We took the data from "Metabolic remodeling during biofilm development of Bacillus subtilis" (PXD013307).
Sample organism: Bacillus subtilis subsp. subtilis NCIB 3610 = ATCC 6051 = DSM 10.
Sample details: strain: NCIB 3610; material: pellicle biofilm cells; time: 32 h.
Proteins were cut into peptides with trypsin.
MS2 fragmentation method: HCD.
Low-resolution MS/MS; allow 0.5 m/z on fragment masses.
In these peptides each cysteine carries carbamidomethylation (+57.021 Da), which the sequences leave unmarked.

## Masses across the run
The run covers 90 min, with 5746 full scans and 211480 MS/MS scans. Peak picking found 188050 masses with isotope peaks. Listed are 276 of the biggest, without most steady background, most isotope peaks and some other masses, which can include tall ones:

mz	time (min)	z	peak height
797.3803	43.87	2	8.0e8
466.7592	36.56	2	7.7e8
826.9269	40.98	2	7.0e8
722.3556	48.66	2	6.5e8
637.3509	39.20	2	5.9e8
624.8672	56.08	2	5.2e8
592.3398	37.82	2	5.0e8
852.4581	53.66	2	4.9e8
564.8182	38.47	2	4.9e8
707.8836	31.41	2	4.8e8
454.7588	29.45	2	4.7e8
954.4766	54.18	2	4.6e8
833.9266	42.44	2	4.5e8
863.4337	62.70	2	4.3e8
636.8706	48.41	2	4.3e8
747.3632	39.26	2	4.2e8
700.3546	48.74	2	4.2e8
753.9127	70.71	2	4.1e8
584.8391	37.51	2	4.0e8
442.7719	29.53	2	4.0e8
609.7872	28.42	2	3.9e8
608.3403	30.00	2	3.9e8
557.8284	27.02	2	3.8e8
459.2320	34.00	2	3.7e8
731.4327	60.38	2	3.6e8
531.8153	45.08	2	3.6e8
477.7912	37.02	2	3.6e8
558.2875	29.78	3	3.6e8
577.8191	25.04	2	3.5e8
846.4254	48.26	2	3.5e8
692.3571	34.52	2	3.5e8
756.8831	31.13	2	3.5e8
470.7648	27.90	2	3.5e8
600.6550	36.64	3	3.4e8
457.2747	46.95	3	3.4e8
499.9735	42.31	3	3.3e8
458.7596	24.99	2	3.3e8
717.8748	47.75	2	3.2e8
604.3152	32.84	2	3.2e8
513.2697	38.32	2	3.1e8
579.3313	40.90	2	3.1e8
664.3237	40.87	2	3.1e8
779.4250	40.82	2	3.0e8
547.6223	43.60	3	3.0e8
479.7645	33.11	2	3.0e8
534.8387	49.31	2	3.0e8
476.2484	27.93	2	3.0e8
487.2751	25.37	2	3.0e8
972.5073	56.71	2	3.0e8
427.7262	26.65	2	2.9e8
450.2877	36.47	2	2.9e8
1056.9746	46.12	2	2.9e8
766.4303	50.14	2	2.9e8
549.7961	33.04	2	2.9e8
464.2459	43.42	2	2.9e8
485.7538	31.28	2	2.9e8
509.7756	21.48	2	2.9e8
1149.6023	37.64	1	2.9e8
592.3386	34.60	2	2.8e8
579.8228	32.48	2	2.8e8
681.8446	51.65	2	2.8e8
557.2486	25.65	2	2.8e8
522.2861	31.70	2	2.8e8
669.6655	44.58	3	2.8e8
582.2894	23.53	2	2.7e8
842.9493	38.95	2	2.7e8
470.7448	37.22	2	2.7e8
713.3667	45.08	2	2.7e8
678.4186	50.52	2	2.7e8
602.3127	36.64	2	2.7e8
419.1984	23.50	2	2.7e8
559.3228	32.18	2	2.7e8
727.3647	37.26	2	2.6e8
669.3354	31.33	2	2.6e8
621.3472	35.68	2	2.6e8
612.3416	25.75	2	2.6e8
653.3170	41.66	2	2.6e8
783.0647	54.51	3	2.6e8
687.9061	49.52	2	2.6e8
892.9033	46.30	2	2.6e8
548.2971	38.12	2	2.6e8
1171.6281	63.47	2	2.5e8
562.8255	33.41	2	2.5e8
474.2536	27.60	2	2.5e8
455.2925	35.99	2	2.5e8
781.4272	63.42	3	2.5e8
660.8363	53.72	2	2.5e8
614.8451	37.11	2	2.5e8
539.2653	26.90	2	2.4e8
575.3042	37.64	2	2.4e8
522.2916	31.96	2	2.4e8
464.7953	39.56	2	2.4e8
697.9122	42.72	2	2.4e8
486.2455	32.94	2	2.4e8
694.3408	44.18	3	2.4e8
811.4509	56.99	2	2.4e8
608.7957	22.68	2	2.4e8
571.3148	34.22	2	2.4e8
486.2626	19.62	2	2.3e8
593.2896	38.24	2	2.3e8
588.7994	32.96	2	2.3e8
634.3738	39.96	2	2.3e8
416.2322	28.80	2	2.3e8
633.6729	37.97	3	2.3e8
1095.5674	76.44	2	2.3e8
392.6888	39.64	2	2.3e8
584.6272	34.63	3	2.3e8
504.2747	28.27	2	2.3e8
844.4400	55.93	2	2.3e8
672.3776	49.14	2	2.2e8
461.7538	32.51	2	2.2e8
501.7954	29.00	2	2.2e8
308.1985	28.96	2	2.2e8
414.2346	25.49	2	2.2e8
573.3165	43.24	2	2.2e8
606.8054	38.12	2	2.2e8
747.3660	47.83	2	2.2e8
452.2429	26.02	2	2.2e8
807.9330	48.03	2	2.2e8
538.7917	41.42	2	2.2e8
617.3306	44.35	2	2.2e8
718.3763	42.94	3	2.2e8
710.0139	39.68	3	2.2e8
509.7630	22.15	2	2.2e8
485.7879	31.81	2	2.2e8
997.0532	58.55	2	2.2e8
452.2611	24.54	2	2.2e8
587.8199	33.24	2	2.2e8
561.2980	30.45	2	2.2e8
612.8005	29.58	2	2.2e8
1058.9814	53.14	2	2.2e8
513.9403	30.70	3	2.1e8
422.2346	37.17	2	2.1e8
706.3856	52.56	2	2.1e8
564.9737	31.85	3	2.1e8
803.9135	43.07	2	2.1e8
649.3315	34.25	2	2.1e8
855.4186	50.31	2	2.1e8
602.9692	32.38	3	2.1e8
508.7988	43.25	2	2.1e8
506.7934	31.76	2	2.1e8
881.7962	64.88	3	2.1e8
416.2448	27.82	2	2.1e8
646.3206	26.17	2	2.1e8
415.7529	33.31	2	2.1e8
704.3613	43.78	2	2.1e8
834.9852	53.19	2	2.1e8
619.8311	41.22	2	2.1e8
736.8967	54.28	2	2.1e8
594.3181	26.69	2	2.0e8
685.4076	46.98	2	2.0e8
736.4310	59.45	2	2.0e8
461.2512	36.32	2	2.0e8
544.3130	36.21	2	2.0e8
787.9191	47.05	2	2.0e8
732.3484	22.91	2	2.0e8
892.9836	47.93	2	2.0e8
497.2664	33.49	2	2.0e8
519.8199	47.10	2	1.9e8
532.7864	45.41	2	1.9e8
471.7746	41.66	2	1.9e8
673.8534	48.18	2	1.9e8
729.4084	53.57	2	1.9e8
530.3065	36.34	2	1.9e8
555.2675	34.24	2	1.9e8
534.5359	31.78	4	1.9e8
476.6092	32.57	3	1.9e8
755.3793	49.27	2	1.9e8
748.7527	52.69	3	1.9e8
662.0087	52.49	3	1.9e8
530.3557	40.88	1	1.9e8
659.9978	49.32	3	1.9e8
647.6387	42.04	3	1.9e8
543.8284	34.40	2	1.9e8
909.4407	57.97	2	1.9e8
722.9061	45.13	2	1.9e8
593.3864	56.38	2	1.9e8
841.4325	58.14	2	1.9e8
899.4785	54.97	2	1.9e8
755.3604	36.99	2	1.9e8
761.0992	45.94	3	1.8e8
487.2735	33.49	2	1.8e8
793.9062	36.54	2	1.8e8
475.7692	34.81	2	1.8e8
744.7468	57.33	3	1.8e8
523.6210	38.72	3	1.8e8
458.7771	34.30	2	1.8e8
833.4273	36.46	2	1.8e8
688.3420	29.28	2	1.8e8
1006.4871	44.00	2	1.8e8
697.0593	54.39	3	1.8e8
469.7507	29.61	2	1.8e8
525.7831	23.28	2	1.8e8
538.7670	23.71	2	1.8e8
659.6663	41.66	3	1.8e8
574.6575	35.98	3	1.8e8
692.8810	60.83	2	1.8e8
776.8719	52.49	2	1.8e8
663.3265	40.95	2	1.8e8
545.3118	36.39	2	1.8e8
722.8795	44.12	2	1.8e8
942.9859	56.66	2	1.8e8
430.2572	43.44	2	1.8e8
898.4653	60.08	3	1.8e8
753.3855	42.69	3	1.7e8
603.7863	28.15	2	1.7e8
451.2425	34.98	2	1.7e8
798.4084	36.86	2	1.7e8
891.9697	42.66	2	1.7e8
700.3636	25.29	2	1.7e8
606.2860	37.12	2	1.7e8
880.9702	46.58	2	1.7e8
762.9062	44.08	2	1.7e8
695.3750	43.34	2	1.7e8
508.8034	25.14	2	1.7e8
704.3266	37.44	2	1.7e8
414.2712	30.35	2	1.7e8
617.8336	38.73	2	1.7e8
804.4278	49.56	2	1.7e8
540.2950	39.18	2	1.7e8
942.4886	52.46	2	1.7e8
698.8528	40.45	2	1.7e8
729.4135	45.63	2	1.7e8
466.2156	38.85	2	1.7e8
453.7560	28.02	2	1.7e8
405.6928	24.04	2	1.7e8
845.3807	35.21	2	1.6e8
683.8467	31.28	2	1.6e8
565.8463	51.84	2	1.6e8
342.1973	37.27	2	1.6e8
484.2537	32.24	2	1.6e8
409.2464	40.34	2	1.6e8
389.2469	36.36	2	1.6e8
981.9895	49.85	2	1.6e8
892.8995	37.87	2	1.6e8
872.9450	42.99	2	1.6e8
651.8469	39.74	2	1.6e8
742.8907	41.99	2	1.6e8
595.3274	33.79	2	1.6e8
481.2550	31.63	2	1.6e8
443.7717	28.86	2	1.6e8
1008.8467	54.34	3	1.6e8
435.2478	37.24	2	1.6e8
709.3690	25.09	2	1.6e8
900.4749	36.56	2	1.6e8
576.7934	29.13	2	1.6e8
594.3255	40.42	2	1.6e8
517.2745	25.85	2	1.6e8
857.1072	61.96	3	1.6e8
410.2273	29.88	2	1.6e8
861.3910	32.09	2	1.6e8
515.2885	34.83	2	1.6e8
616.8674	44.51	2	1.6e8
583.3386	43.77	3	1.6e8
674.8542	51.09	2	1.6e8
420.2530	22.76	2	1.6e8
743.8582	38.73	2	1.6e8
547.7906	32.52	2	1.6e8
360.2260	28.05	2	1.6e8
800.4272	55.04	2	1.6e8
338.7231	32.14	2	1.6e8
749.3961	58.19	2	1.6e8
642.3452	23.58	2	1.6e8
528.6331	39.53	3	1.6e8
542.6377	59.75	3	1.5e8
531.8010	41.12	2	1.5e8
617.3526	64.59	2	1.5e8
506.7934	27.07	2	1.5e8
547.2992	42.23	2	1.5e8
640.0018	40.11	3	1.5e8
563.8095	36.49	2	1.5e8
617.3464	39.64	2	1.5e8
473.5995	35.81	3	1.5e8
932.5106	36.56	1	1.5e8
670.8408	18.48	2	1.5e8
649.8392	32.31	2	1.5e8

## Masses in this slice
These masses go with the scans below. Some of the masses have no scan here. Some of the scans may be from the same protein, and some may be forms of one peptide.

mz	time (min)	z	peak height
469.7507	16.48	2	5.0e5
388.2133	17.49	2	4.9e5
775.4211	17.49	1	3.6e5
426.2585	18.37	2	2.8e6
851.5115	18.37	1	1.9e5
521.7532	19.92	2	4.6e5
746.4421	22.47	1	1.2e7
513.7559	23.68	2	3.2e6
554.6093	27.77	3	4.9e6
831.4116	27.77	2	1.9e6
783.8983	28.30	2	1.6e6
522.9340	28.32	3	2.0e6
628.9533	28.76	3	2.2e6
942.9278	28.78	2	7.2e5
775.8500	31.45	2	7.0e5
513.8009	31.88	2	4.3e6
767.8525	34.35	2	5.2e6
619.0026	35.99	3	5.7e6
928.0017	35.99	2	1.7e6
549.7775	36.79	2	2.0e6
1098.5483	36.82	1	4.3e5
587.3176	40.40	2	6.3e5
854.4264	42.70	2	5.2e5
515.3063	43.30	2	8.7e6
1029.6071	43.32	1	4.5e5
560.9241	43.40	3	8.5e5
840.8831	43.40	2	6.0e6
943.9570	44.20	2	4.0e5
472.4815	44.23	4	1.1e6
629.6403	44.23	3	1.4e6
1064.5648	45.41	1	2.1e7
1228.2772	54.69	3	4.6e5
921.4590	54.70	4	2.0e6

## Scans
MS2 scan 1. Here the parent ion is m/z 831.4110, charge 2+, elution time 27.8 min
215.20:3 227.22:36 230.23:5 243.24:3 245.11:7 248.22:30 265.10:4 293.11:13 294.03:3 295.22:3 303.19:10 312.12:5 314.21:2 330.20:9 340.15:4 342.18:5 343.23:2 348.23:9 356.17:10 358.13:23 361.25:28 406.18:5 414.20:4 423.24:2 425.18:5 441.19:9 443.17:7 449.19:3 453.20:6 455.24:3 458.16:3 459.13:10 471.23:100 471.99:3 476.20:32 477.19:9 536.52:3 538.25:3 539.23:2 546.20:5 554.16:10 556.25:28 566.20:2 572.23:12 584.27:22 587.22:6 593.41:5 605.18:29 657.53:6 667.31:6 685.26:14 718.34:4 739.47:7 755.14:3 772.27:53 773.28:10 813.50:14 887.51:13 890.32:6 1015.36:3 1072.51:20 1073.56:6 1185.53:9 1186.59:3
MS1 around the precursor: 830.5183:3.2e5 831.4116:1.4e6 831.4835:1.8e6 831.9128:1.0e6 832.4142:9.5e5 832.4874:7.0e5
First choice: ALYELGKDPENEQR
Confidence in the match: secure
Other contenders: none
Fragment matches: 303.19 (y2) | 330.20 (b3-18) | 348.23 (b3) | 414.20 (y3-18) | 449.19 (a4) | 459.13 (b4-18) | 477.19 (b4) | 546.20 (y4) | 572.23 (b5-18) | 584.27 (y10-18(2+)) | 593.41 (y10(2+)) | 739.47 (y12(2+)) | 772.27 (y6) | 773.28 (y6+i) | 887.51 (y7) | 890.32 (b8) | 1072.51 (y9) | 1073.56 (y9+i) | 1185.53 (y10) | 1186.59 (y10+i)

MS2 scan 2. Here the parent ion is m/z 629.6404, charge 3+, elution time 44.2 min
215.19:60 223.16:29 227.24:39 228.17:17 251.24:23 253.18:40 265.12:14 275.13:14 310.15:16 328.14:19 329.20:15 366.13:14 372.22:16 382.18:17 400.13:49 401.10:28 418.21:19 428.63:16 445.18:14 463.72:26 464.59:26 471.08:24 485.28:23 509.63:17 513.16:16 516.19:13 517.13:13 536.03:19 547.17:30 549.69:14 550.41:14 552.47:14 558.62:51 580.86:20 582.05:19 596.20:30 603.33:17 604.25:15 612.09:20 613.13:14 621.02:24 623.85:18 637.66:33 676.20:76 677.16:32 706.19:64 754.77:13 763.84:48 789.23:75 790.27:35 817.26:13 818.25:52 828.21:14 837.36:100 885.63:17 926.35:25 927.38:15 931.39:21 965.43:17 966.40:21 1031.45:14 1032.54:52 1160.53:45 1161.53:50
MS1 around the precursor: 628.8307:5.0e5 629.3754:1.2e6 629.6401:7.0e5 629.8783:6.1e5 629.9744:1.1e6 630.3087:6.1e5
First choice: TLFDHISFHIEENER
Confidence in the match: secure
Other contenders: none
Fragment matches: 215.19 (b2) | 400.13 (y3-18) | 418.21 (y3) | 463.72 (y7(2+)) | 471.08 (y11(3+)) | 547.17 (y4) | 549.69 (b9(2+)) | 558.62 (y13(3+)) | 580.86 (y9(2+)) | 596.20 (y14(3+) or b5-18) | 623.85 (precursor-18(3+)) | 637.66 (y10(2+)) | 676.20 (y5) | 677.16 (y5+i) | 706.19 (y11(2+)) | 763.84 (y12(2+)) | 789.23 (y6) | 790.27 (y6+i) | 837.36 (y13(2+)) | 926.35 (y7) | 927.38 (y7+i) | 1160.53 (y9)

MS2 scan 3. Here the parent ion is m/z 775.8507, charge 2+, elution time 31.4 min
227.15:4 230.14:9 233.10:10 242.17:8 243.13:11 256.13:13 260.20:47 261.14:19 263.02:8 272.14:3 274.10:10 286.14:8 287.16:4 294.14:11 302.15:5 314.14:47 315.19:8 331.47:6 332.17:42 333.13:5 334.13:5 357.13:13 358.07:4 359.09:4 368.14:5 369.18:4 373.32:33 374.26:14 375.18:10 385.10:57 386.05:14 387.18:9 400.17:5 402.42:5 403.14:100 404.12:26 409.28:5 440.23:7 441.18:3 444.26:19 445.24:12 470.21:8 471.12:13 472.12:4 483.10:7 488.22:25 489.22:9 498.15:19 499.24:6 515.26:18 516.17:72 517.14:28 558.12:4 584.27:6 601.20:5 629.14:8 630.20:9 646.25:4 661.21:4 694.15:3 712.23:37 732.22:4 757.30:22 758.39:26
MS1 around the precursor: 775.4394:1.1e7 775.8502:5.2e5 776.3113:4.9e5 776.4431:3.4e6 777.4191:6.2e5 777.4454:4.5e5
First choice: M[Oxidation]DANNAWDANTLAK
Confidence in the match: probable
Other contenders: none
Fragment matches: 263.02 (b2)

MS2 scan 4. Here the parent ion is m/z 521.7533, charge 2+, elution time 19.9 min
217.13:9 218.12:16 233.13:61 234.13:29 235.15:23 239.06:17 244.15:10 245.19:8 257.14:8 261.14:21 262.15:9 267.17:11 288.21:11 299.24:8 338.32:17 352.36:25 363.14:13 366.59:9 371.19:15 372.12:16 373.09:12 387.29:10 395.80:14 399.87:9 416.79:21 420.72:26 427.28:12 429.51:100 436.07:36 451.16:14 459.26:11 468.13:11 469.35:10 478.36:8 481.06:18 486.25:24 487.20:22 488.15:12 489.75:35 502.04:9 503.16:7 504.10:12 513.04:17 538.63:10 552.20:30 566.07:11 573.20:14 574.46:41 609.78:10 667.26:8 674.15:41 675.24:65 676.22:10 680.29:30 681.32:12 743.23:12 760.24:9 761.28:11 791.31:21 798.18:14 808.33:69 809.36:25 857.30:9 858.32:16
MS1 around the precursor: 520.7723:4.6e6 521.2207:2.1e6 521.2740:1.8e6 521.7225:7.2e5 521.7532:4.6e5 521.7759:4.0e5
First choice: SM[Oxidation]QQTYIR
Confidence in the match: secure
Other contenders: none
Fragment matches: 288.21 (y2) | 363.14 (b3) | 451.16 (y3) | 478.36 (y7(2+)) | 552.20 (y4) | 680.29 (y5) | 681.32 (y5+i) | 808.33 (y6) | 809.36 (y6+i)

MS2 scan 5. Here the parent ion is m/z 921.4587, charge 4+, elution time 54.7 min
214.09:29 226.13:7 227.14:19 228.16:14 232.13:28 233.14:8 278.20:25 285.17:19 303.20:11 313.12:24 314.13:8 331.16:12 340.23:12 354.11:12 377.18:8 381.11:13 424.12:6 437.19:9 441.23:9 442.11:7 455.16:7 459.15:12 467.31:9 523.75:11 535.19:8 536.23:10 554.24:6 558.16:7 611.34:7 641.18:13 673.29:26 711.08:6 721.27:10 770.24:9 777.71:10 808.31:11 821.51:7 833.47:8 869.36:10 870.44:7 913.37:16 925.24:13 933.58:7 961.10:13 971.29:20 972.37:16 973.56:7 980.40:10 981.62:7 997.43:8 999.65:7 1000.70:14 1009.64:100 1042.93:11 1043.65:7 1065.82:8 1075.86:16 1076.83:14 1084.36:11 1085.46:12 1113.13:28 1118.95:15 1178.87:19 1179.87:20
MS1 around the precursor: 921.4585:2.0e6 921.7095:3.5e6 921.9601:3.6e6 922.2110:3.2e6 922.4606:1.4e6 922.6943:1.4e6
First choice: SGSVQVEFLHQDPELPAGQTVLEHIYSGESAVMK
Confidence in the match: secure
Other contenders: none
Fragment matches: 214.09 (b3-18) | 232.13 (b3) | 278.20 (y2) | 303.20 (a4) | 313.12 (b4-18) | 331.16 (b4) | 377.18 (y3) | 441.23 (b5-18) | 459.15 (b5) | 535.19 (y5) | 558.16 (b6) | 673.29 (y19(3+)) | 711.08 (y20(3+)) | 721.27 (y7) | 777.71 (b14(2+)) | 808.31 (y8) | 925.24 (y17(2+)) | 971.29 (y9) | 972.37 (y9+i) | 999.65 (y27(3+)) | 1065.82 (y20(2+)) | 1075.86 (y29(3+)) | 1084.36 (y10 or b10) | 1178.87 (y22(2+)) | 1179.87 (b33(3+))

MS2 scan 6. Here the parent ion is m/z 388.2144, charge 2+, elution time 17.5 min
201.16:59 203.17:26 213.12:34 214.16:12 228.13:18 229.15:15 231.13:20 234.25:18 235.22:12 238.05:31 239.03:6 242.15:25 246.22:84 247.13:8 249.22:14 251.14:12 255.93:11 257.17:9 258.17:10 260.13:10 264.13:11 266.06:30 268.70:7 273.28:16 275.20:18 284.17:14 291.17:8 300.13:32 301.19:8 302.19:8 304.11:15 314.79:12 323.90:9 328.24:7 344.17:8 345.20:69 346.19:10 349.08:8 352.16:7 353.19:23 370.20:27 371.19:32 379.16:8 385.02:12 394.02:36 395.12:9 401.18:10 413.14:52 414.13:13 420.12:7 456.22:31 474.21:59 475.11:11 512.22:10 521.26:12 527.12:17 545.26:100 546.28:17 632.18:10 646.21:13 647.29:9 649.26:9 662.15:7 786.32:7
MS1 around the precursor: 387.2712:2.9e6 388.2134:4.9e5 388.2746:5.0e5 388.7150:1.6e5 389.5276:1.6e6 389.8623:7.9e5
First choice: ETAEVVK
Confidence in the match: secure
Other contenders: none
Fragment matches: 213.12 (b2-18) | 228.13 (y2-18) | 231.13 (b2) | 246.22 (y2) | 273.28 (y5(2+)) | 284.17 (b3-18) | 323.90 (y6(2+)) | 328.24 (y3-17) | 345.20 (y3) | 379.16 (precursor-18(2+)) | 413.14 (b4-18) | 414.13 (b4-18+i) | 474.21 (y4) | 475.11 (y4+i) | 512.22 (b5-18) | 545.26 (y5) | 546.28 (y5+i) | 646.21 (y6)

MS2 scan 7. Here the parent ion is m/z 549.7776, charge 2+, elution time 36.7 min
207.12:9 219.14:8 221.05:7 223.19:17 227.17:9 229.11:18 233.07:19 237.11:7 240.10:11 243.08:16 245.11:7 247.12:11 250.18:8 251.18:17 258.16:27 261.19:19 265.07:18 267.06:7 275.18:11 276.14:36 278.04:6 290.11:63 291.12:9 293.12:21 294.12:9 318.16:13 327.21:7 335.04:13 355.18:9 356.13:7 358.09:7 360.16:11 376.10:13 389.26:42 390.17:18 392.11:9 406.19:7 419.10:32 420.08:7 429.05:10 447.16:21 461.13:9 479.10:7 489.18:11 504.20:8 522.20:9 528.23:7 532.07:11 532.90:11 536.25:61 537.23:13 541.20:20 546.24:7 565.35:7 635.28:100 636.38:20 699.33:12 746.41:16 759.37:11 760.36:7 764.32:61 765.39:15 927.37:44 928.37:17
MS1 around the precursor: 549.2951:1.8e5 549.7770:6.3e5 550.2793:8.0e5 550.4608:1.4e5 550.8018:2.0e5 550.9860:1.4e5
First choice: GNYEVFLEK
Confidence in the match: secure
Other contenders: none
Fragment matches: 276.14 (y2) | 318.16 (y5(2+) or b3-17) | 335.04 (b3) | 389.26 (y3) | 447.16 (b4-17) | 536.25 (y4) | 537.23 (y4+i) | 546.24 (b5-17) | 635.28 (y5) | 636.38 (y5+i) | 764.32 (y6) | 765.39 (y6+i) | 927.37 (y7) | 928.37 (y7+i)

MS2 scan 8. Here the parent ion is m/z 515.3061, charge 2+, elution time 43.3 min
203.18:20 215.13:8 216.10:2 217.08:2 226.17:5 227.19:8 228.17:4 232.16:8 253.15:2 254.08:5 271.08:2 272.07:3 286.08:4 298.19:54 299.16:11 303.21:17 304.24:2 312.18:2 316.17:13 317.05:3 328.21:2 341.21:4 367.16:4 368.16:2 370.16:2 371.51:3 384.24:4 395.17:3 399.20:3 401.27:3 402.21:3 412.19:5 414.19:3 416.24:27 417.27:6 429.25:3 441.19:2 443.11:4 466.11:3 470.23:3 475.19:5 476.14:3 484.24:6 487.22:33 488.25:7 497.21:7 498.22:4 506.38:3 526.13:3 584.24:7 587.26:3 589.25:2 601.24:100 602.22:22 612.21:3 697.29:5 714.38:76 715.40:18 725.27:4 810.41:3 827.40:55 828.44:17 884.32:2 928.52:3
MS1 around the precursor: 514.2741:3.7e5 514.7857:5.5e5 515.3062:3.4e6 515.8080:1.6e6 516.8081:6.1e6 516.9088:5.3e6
First choice: TTLLNALAGR
Confidence in the match: secure
Other contenders: none
Fragment matches: 203.18 (b2) | 215.13 (y2-17) | 232.16 (y2) | 298.19 (b3-18) | 303.21 (y3) | 316.17 (b3) | 399.20 (y4-17) | 401.27 (a4) | 416.24 (y4) | 417.27 (y4+i) | 429.25 (b4) | 470.23 (y5-17) | 487.22 (y5) | 488.25 (y5+i) | 601.24 (y6) | 602.22 (y6+i) | 714.38 (y7) | 715.40 (y7+i) | 827.40 (y8) | 828.44 (y8+i) | 928.52 (y9)

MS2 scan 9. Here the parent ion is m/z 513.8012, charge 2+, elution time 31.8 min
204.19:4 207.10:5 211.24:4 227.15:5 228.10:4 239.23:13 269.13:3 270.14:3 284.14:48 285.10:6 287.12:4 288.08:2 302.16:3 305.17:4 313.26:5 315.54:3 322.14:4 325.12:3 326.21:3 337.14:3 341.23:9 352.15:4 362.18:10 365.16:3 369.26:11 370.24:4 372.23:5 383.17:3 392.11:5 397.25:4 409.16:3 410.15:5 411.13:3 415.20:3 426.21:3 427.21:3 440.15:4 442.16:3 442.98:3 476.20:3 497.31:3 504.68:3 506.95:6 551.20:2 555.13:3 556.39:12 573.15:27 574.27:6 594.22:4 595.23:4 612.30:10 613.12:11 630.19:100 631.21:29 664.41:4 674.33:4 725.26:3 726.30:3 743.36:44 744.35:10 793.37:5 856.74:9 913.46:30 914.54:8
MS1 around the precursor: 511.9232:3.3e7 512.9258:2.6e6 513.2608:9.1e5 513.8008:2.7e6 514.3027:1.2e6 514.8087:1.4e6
First choice: IGLIGPNGTGK
Confidence in the match: secure
Other contenders: none
Fragment matches: 204.19 (y2) | 284.14 (b3) | 305.17 (y3) | 362.18 (y4) | 369.26 (a4) | 397.25 (b4) | 426.21 (a5) | 476.20 (y5) | 573.15 (y6) | 574.27 (y6+i) | 612.30 (y7-18) | 630.19 (y7) | 631.21 (y7+i) | 725.26 (y8-18) | 726.30 (y8-17) | 743.36 (y8) | 744.35 (y8+i) | 913.46 (y10) | 914.54 (y10+i)

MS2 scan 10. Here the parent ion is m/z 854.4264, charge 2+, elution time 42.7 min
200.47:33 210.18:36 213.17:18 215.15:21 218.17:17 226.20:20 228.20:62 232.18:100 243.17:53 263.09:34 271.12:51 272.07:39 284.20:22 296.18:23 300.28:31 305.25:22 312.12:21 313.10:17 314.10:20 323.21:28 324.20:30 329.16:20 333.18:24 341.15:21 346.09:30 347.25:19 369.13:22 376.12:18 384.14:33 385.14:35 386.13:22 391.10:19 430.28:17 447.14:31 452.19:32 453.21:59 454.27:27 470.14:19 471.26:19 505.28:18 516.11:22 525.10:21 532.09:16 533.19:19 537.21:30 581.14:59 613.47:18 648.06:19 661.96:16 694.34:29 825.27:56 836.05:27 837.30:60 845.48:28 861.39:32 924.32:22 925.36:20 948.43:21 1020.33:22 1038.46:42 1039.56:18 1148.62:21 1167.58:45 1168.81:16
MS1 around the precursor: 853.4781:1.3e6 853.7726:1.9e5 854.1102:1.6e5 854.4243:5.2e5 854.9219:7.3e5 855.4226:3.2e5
First choice: QVIEAENVMIAYDGR
Confidence in the match: secure
Other contenders: none
Fragment matches: 210.18 (b2-18) | 215.15 (y2-17) | 228.20 (b2) | 232.18 (y2) | 323.21 (b3-18) | 324.20 (b3-17) | 329.16 (y3-18) | 341.15 (b3) | 452.19 (b4-18) | 453.21 (b4-17) | 470.14 (b4) | 581.14 (y5) | 694.34 (y6) | 825.27 (y7) | 845.48 (precursor-18(2+)) | 924.32 (y8) | 1038.46 (y9) | 1039.56 (y9+i) | 1167.58 (y10)

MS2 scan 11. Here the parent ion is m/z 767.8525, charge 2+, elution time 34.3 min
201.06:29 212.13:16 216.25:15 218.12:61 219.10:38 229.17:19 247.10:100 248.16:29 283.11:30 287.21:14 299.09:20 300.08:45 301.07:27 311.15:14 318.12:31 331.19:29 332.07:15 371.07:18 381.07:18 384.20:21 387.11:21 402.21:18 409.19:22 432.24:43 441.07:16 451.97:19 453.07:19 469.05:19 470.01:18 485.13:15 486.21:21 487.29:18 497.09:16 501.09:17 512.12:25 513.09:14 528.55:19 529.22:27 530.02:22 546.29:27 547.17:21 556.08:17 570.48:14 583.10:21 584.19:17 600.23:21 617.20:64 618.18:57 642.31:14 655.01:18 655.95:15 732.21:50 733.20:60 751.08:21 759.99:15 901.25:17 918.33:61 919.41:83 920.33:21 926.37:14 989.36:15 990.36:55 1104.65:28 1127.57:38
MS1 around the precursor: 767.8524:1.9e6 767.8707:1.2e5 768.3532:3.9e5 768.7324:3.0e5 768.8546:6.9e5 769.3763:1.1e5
First choice: MDANNAWDANTLAK
Confidence in the match: secure
Other contenders: none
Fragment matches: 201.06 (y2-17) | 218.12 (y2) | 247.10 (b2) | 300.08 (b3-18) | 318.12 (b3) | 331.19 (y3) | 432.24 (y4) | 529.22 (b5-17 or y5-17) | 546.29 (y5) | 600.23 (b6-17) | 617.20 (b6) | 732.21 (y7) | 901.25 (b8-17) | 918.33 (b8 or y8) | 989.36 (b9)

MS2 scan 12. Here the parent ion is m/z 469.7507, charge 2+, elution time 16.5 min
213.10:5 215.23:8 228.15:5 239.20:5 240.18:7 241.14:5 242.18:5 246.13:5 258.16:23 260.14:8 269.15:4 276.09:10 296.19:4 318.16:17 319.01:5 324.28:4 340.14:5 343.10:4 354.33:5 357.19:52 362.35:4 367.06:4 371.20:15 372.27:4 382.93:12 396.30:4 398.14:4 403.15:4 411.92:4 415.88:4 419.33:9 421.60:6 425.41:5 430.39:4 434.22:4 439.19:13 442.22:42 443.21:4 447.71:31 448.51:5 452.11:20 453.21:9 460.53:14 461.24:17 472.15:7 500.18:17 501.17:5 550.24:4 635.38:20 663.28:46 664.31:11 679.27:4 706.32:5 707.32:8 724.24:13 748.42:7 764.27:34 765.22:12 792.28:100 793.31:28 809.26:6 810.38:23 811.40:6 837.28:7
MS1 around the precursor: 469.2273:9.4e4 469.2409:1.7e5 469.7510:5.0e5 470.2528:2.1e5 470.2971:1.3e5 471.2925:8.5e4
First choice: TLREYEK
Confidence in the match: secure
Other contenders: none
Fragment matches: 215.23 (b2) | 258.16 (y2-18) | 276.09 (y2) | 343.10 (a3) | 371.20 (b3) | 372.27 (b3+i) | 419.33 (y6(2+)) | 439.19 (y3) | 460.53 (precursor-18(2+)) | 500.18 (b4) | 501.17 (b4+i) | 550.24 (y4-18) | 663.28 (b5) | 664.31 (b5+i) | 706.32 (y5-18) | 707.32 (y5-17) | 724.24 (y5) | 792.28 (b6) | 793.31 (b6+i)

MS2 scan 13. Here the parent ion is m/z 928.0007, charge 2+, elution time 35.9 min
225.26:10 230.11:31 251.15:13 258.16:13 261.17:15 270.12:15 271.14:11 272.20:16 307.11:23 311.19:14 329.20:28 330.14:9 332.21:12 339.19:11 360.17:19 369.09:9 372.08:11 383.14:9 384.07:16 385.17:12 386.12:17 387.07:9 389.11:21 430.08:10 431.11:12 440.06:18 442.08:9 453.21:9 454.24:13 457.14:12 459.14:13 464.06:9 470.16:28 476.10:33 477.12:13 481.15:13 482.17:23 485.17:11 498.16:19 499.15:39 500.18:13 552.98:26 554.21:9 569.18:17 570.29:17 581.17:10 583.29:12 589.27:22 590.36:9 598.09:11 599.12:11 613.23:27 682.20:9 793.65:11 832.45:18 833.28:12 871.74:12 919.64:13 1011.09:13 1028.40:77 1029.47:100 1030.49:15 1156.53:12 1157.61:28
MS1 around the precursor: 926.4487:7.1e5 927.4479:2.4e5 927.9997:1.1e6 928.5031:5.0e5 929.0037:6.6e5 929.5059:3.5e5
First choice: LGVNDVTKPVNELSGGQK
Confidence in the match: secure
Other contenders: none
Fragment matches: 270.12 (b3) | 332.21 (y3) | 372.08 (y4-17) | 384.07 (b4) | 389.11 (y4) | 459.14 (y5-17) | 476.10 (y5) | 477.12 (y5+i) | 481.15 (b5-18) | 482.17 (b5-17) | 499.15 (b5) | 500.18 (b5+i) | 581.17 (b6-17) | 589.27 (y6) | 590.36 (y6+i) | 598.09 (b6) | 682.20 (b7-17) | 832.45 (y8) | 833.28 (y8+i) | 1028.40 (y10) | 1156.53 (y11)

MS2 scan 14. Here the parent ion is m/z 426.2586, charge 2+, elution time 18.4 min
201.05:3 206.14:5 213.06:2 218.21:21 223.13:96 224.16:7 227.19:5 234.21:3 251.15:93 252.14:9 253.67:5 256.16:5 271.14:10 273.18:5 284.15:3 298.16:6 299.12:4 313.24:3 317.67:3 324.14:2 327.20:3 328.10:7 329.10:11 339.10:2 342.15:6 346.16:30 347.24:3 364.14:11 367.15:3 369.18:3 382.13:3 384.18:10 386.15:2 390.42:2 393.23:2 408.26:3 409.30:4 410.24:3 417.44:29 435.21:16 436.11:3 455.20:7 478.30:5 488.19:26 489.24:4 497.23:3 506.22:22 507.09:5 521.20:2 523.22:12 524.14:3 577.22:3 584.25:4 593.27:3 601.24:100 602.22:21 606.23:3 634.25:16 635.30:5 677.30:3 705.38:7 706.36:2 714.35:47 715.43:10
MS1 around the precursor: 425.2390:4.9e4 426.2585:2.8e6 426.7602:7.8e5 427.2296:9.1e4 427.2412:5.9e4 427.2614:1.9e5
First choice: HLLAAQAK
Confidence in the match: secure
Other contenders: none
Fragment matches: 201.05 (y2-17) | 218.21 (y2 or b4(2+)) | 223.13 (a2) | 251.15 (b2) | 328.10 (y3-18) | 329.10 (y3-17) | 346.16 (y3) | 364.14 (b3) | 417.44 (precursor-18(2+)) | 435.21 (b4) | 436.11 (b4+i) | 488.19 (y5) | 489.24 (y5+i) | 506.22 (b5) | 507.09 (b5+i) | 584.25 (y6-17) | 601.24 (y6) | 602.22 (y6+i) | 634.25 (b6) | 635.30 (b6+i) | 705.38 (b7) | 706.36 (b7+i) | 714.35 (y7) | 715.43 (y7+i)

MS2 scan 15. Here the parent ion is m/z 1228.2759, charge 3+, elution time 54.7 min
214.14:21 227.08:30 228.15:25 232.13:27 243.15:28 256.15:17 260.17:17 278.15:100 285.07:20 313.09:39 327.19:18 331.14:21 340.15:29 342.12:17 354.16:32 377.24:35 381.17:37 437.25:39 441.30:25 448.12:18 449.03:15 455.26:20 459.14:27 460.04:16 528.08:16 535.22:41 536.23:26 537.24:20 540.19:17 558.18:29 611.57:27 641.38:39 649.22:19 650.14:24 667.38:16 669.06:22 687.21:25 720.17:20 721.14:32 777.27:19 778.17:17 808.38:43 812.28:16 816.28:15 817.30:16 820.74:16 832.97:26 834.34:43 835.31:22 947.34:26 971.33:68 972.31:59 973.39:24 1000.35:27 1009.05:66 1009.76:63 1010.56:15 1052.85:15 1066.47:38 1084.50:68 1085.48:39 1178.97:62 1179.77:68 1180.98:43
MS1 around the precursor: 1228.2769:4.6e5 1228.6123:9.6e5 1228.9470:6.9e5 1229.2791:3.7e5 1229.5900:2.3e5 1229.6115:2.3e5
The same neutral mass as scan 5, in a different charge state and at about the same time. The peaks in common include scan 5's b33(3+), y2, y3, y5, y7, y8, y9 and y22(2+).
First choice: SGSVQVEFLHQDPELPAGQTVLEHIYSGESAVMK
Confidence in the match: secure
Other contenders: none
Fragment matches: 232.13 (b3) | 278.15 (y2) | 313.09 (b4-18) | 331.14 (b4) | 377.24 (y3) | 448.12 (y4) | 459.14 (b5) | 535.22 (y5) | 540.19 (b6-18) | 558.18 (b6) | 687.21 (b7) | 721.14 (y7) | 777.27 (b14(2+)) | 808.38 (y8) | 816.28 (b8-18) | 817.30 (b8-17) | 834.34 (b8) | 835.31 (b8+i) | 947.34 (b9) | 971.33 (y9) | 1009.05 (y19(2+)) | 1066.47 (b10-18 or y10-18) | 1084.50 (y10 or b10) | 1178.97 (y22(2+)) | 1179.77 (b33(3+))

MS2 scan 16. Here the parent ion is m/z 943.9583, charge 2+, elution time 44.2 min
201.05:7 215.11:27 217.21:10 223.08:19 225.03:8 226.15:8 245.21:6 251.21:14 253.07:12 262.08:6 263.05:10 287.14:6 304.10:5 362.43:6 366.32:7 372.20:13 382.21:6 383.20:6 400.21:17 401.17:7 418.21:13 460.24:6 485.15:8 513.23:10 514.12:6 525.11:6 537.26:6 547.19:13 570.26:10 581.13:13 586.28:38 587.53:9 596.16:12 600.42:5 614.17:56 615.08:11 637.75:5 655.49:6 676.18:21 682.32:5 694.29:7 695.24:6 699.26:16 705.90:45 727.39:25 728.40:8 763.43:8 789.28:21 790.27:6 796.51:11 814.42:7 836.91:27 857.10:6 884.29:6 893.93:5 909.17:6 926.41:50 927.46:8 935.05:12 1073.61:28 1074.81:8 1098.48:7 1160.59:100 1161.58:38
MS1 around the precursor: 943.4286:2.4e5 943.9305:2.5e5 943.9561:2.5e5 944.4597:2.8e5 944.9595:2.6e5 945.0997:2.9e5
Same neutral mass as scan 2, in a different charge state and at about the same time. The peaks in common include scan 2's y5, y6, y7, y9, y9(2+), y11(2+), y12(2+) and y13(2+).
First choice: TLFDHISFHIEENER
Confidence in the match: secure
Other contenders: none
Fragment matches: 215.11 (b2) | 287.14 (y2-17) | 304.10 (y2) | 400.21 (y3-18) | 418.21 (y3) | 537.26 (y8(2+)) | 547.19 (y4) | 581.13 (y9(2+)) | 586.28 (a5) | 596.16 (b5-18) | 614.17 (b5) | 615.08 (b5+i) | 676.18 (y5) | 699.26 (a6) | 705.90 (y11(2+)) | 727.39 (b6) | 728.40 (b6+i) | 763.43 (y12(2+)) | 789.28 (y6) | 790.27 (y6+i) | 796.51 (b7-18) | 814.42 (b7) | 836.91 (y13(2+)) | 926.41 (y7) | 927.46 (y7+i) | 935.05 (precursor-18(2+)) | 1073.61 (y8) | 1098.48 (b9) | 1160.59 (y9) | 1161.58 (y9+i)

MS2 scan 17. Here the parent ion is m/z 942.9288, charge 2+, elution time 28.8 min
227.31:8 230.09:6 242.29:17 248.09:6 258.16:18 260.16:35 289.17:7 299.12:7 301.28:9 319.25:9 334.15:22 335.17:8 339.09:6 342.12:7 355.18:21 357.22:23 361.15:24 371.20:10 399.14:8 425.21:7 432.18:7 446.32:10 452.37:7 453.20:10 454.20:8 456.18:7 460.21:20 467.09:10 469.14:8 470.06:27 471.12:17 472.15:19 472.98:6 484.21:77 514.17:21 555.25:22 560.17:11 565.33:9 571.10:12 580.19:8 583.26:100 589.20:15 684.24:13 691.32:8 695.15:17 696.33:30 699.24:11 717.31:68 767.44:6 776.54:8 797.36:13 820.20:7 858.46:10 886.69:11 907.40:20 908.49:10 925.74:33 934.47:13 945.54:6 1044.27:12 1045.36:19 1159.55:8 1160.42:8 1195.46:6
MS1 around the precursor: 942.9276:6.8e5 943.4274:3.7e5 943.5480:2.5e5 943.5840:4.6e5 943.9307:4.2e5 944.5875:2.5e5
First choice: IGYYTQDHSEMNGELK
Confidence in the match: secure
Other contenders: none
Fragment matches: 242.29 (y2-18) | 260.16 (y2) | 334.15 (b3) | 371.20 (y3-18) | 446.32 (y4) | 469.14 (a4) | 560.17 (y5) | 691.32 (y6) | 767.44 (y13-18(2+)) | 776.54 (y13(2+)) | 820.20 (y7) | 886.69 (y15(2+)) | 907.40 (y8) | 908.49 (y8+i) | 1044.27 (y9) | 1159.55 (y10)

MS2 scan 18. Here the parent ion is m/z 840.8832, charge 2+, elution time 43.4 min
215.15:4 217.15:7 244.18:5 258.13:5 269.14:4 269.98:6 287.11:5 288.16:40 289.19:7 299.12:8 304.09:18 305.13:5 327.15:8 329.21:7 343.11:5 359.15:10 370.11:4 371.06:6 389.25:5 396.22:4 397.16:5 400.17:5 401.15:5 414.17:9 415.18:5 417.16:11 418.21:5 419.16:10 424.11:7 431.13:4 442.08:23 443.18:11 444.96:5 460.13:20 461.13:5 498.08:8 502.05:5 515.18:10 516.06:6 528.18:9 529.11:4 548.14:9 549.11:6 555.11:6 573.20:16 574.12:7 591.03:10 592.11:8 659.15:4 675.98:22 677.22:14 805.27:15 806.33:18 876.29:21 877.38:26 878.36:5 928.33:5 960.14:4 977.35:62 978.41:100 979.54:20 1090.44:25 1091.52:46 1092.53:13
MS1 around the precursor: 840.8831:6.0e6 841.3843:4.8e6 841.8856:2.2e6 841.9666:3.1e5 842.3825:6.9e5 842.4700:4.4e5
First choice: TADGDMITAEQMLER
Confidence in the match: secure
Other contenders: none
Fragment matches: 269.98 (b3-18) | 287.11 (y2-17) | 288.16 (b3) | 304.09 (y2) | 327.15 (b4-18) | 400.17 (y3-17) | 417.16 (y3) | 442.08 (b5-18) | 460.13 (b5) | 461.13 (b5+i) | 548.14 (y4) | 573.20 (b6-18) | 591.03 (b6) | 659.15 (y5-17) | 805.27 (y6 or b8) | 876.29 (y7 or b9) | 977.35 (y8) | 1090.44 (y9)

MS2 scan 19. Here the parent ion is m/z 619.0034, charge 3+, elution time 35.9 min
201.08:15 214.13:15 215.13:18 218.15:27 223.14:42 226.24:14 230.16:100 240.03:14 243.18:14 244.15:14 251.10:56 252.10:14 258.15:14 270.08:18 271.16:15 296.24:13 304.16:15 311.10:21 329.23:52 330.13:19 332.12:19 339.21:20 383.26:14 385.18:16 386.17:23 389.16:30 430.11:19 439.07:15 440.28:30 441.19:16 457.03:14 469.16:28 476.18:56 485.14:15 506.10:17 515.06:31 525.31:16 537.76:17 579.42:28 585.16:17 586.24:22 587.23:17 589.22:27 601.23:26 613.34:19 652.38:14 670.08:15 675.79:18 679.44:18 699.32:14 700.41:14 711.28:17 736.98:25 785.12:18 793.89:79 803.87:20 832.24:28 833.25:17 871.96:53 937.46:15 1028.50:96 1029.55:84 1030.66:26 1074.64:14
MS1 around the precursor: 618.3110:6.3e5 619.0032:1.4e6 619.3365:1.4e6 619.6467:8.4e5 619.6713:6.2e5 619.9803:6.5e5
The same neutral mass as scan 13, in a different charge state and at about the same time. Shared peaks include scan 13's b3, y3, y4, y5, y6, y8 and y10.
First choice: LGVNDVTKPVNELSGGQK
Confidence in the match: probable
Other contenders: none
Fragment matches: 270.08 (b3) | 332.12 (y3) | 389.16 (y4) | 476.18 (y5) | 515.06 (y10(2+)) | 589.22 (y6) | 699.32 (b7) | 793.89 (y15(2+)) | 832.24 (y8) | 833.25 (y8+i) | 1028.50 (y10)

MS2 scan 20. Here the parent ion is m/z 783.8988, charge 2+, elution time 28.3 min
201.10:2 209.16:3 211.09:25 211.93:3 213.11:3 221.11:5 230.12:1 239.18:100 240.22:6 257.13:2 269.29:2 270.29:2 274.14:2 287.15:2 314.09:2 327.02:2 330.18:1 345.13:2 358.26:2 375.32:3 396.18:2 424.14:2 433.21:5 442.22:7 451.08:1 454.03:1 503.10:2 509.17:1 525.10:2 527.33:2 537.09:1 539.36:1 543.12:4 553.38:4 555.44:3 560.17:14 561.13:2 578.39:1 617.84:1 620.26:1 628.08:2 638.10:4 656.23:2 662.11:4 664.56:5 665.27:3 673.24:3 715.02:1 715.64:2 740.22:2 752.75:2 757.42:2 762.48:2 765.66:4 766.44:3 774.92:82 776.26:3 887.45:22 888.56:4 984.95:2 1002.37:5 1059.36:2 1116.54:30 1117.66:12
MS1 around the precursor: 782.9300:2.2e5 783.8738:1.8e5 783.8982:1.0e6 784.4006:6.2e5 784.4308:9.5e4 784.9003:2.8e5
First choice: HTPDGGDITIGQTVR
Confidence in the match: secure
Other contenders: none
Fragment matches: 211.09 (a2) | 221.11 (b2-18) | 239.18 (b2) | 375.32 (y3) | 433.21 (b4-18) | 560.17 (y5) | 561.13 (y5+i) | 662.11 (b7-18) | 673.24 (y6) | 774.92 (precursor-18(2+)) | 887.45 (y8) | 888.56 (y8+i) | 1002.37 (y9) | 1116.54 (y11) | 1117.66 (y11+i)

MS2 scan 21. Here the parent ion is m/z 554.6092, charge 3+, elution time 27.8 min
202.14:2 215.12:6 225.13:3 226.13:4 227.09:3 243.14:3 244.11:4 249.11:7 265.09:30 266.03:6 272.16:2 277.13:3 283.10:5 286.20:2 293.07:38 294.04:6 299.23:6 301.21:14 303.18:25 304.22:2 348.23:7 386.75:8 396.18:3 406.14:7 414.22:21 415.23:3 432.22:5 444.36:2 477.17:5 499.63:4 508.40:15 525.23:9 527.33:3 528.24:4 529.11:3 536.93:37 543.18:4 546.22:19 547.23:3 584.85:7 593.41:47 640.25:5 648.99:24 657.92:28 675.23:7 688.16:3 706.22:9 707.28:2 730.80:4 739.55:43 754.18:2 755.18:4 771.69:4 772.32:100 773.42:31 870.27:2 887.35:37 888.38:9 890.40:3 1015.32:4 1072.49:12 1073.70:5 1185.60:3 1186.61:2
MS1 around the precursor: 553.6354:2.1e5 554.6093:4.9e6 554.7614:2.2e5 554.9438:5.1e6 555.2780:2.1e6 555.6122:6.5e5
Same neutral mass as scan 1, at another charge and at about the same time. The peaks in common include that scan's y2, y4, y6, y7, y9, y10, y10(2+) and y12(2+).
First choice: ALYELGKDPENEQR
Confidence in the match: secure
Other contenders: none
Fragment matches: 303.18 (y2) | 348.23 (b3) | 386.75 (y6(2+)) | 414.22 (y3-18) | 432.22 (y3) | 444.36 (y7(2+)) | 477.17 (b4) | 508.40 (y8(2+)) | 525.23 (y13-18(3+) or y13-17(3+)) | 536.93 (y9(2+)) | 546.22 (y4) | 547.23 (y4+i) | 593.41 (y10(2+)) | 648.99 (y11-18(2+)) | 657.92 (y11(2+)) | 675.23 (y5) | 739.55 (y12(2+)) | 772.32 (y6) | 773.42 (y6+i) | 887.35 (y7) | 888.38 (y7+i) | 890.40 (b8) | 1072.49 (y9) | 1185.60 (y10) | 1186.61 (y10+i)

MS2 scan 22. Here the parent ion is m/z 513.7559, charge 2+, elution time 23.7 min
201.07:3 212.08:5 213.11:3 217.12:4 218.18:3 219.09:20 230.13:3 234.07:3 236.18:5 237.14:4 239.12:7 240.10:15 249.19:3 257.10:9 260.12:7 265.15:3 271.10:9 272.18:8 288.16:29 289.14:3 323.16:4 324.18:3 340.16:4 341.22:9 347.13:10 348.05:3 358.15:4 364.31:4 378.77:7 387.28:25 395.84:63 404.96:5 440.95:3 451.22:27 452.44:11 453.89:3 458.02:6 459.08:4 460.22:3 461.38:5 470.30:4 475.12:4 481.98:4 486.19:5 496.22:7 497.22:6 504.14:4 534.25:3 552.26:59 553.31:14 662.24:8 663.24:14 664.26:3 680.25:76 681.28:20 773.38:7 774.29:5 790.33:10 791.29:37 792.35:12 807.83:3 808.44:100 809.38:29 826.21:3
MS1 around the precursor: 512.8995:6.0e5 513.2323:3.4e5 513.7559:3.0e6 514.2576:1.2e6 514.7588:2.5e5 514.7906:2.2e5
Compared with scan 4, this peptide measures about 15.99 Da lighter. The peaks in common include that scan's y2, y3, y4, y5 and y6. Shifted by that mass: that scan's b3 to 347.13.
First choice: SMQQTYIR
Confidence in the match: secure
Other contenders: none
Fragment matches: 201.07 (b2-18) | 219.09 (b2) | 271.10 (y2-17) | 288.16 (y2) | 347.13 (b3) | 395.84 (y6-18(2+)) | 451.22 (y3) | 475.12 (b4) | 534.25 (y4-18) | 552.26 (y4) | 553.31 (y4+i) | 662.24 (y5-18) | 663.24 (y5-17) | 664.26 (y5-17+i) | 680.25 (y5) | 681.28 (y5+i) | 790.33 (y6-18) | 808.44 (y6) | 809.38 (y6+i)

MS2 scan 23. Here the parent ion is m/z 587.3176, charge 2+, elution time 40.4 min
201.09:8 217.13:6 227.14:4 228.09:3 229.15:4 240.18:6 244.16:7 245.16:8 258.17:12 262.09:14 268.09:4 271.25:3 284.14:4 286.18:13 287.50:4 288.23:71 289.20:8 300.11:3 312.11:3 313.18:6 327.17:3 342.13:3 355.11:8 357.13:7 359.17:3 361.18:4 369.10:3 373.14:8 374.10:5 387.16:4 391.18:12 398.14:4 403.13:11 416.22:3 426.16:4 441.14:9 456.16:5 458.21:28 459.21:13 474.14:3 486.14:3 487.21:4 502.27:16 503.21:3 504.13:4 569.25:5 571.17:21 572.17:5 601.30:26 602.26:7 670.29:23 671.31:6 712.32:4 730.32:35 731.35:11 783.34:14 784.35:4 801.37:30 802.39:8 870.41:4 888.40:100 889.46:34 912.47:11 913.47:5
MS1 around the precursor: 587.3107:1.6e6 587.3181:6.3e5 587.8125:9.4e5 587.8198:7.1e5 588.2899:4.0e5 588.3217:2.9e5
First choice: FNELVIPGER
Confidence in the match: secure
Other contenders: none
Fragment matches: 244.16 (b2-18) | 245.16 (b2-17) | 262.09 (b2) | 286.18 (y5(2+) or y2-18) | 361.18 (y3) | 373.14 (b3-18) | 391.18 (b3) | 441.14 (y4-17) | 458.21 (y4) | 486.14 (b4-18) | 487.21 (b4-17) | 504.13 (b4) | 571.17 (y5) | 572.17 (y5+i) | 670.29 (y6) | 671.31 (y6+i) | 783.34 (y7) | 784.35 (y7+i) | 870.41 (b8) | 912.47 (y8) | 913.47 (y8+i)

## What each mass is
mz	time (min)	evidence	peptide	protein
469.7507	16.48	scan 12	TLREYEK	yfmR
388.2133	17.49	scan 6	ETAEVVK	yfmR
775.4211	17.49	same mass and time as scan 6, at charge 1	ETAEVVK	yfmR
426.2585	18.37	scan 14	HLLAAQAK	yfmR
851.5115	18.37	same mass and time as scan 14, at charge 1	HLLAAQAK	yfmR
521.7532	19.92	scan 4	SM[Oxidation]QQTYIR	yfmR
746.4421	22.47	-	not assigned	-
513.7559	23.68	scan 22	SMQQTYIR	yfmR
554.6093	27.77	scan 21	ALYELGKDPENEQR	yfmR
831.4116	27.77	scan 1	ALYELGKDPENEQR	yfmR
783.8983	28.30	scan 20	HTPDGGDITIGQTVR	yfmR
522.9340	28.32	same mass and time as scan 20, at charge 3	HTPDGGDITIGQTVR	yfmR
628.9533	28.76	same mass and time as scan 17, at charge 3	IGYYTQDHSEMNGELK	yfmR
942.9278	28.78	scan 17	IGYYTQDHSEMNGELK	yfmR
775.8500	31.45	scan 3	M[Oxidation]DANNAWDANTLAK	yfmR
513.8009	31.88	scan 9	IGLIGPNGTGK	yfmR
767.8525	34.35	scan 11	MDANNAWDANTLAK	yfmR
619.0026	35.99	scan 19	LGVNDVTKPVNELSGGQK	yfmR
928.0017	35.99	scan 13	LGVNDVTKPVNELSGGQK	yfmR
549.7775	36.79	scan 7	GNYEVFLEK	yfmR
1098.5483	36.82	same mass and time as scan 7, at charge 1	GNYEVFLEK	yfmR
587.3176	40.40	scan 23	FNELVIPGER	yfmR
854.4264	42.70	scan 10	QVIEAENVMIAYDGR	yfmR
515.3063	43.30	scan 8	TTLLNALAGR	yfmR
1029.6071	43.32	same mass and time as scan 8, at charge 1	TTLLNALAGR	yfmR
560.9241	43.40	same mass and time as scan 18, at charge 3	TADGDMITAEQMLER	yfmR
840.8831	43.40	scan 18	TADGDMITAEQMLER	yfmR
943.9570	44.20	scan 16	TLFDHISFHIEENER	yfmR
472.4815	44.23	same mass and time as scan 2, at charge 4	TLFDHISFHIEENER	yfmR
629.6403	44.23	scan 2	TLFDHISFHIEENER	yfmR
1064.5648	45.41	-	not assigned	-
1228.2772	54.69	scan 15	SGSVQVEFLHQDPELPAGQTVLEHIYSGESAVMK	yfmR
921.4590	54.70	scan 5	SGSVQVEFLHQDPELPAGQTVLEHIYSGESAVMK	yfmR

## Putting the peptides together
- Scans 1, 2, 3, 4, 5, 6, 7, 8, 9, 10, 11, 12, 13, 14, 15, 16, 17, 18, 19, 20, 21, 22 and 23: 17 peptides of Uncharacterized ABC transporter ATP-binding protein YfmR (yfmR, O06476). These scans cover residues 17-42, 63-117, 120-141, 147-164, 238-246, 317-331, 337-346, 358-398, 405-426 and 432-439 of its 629 residues.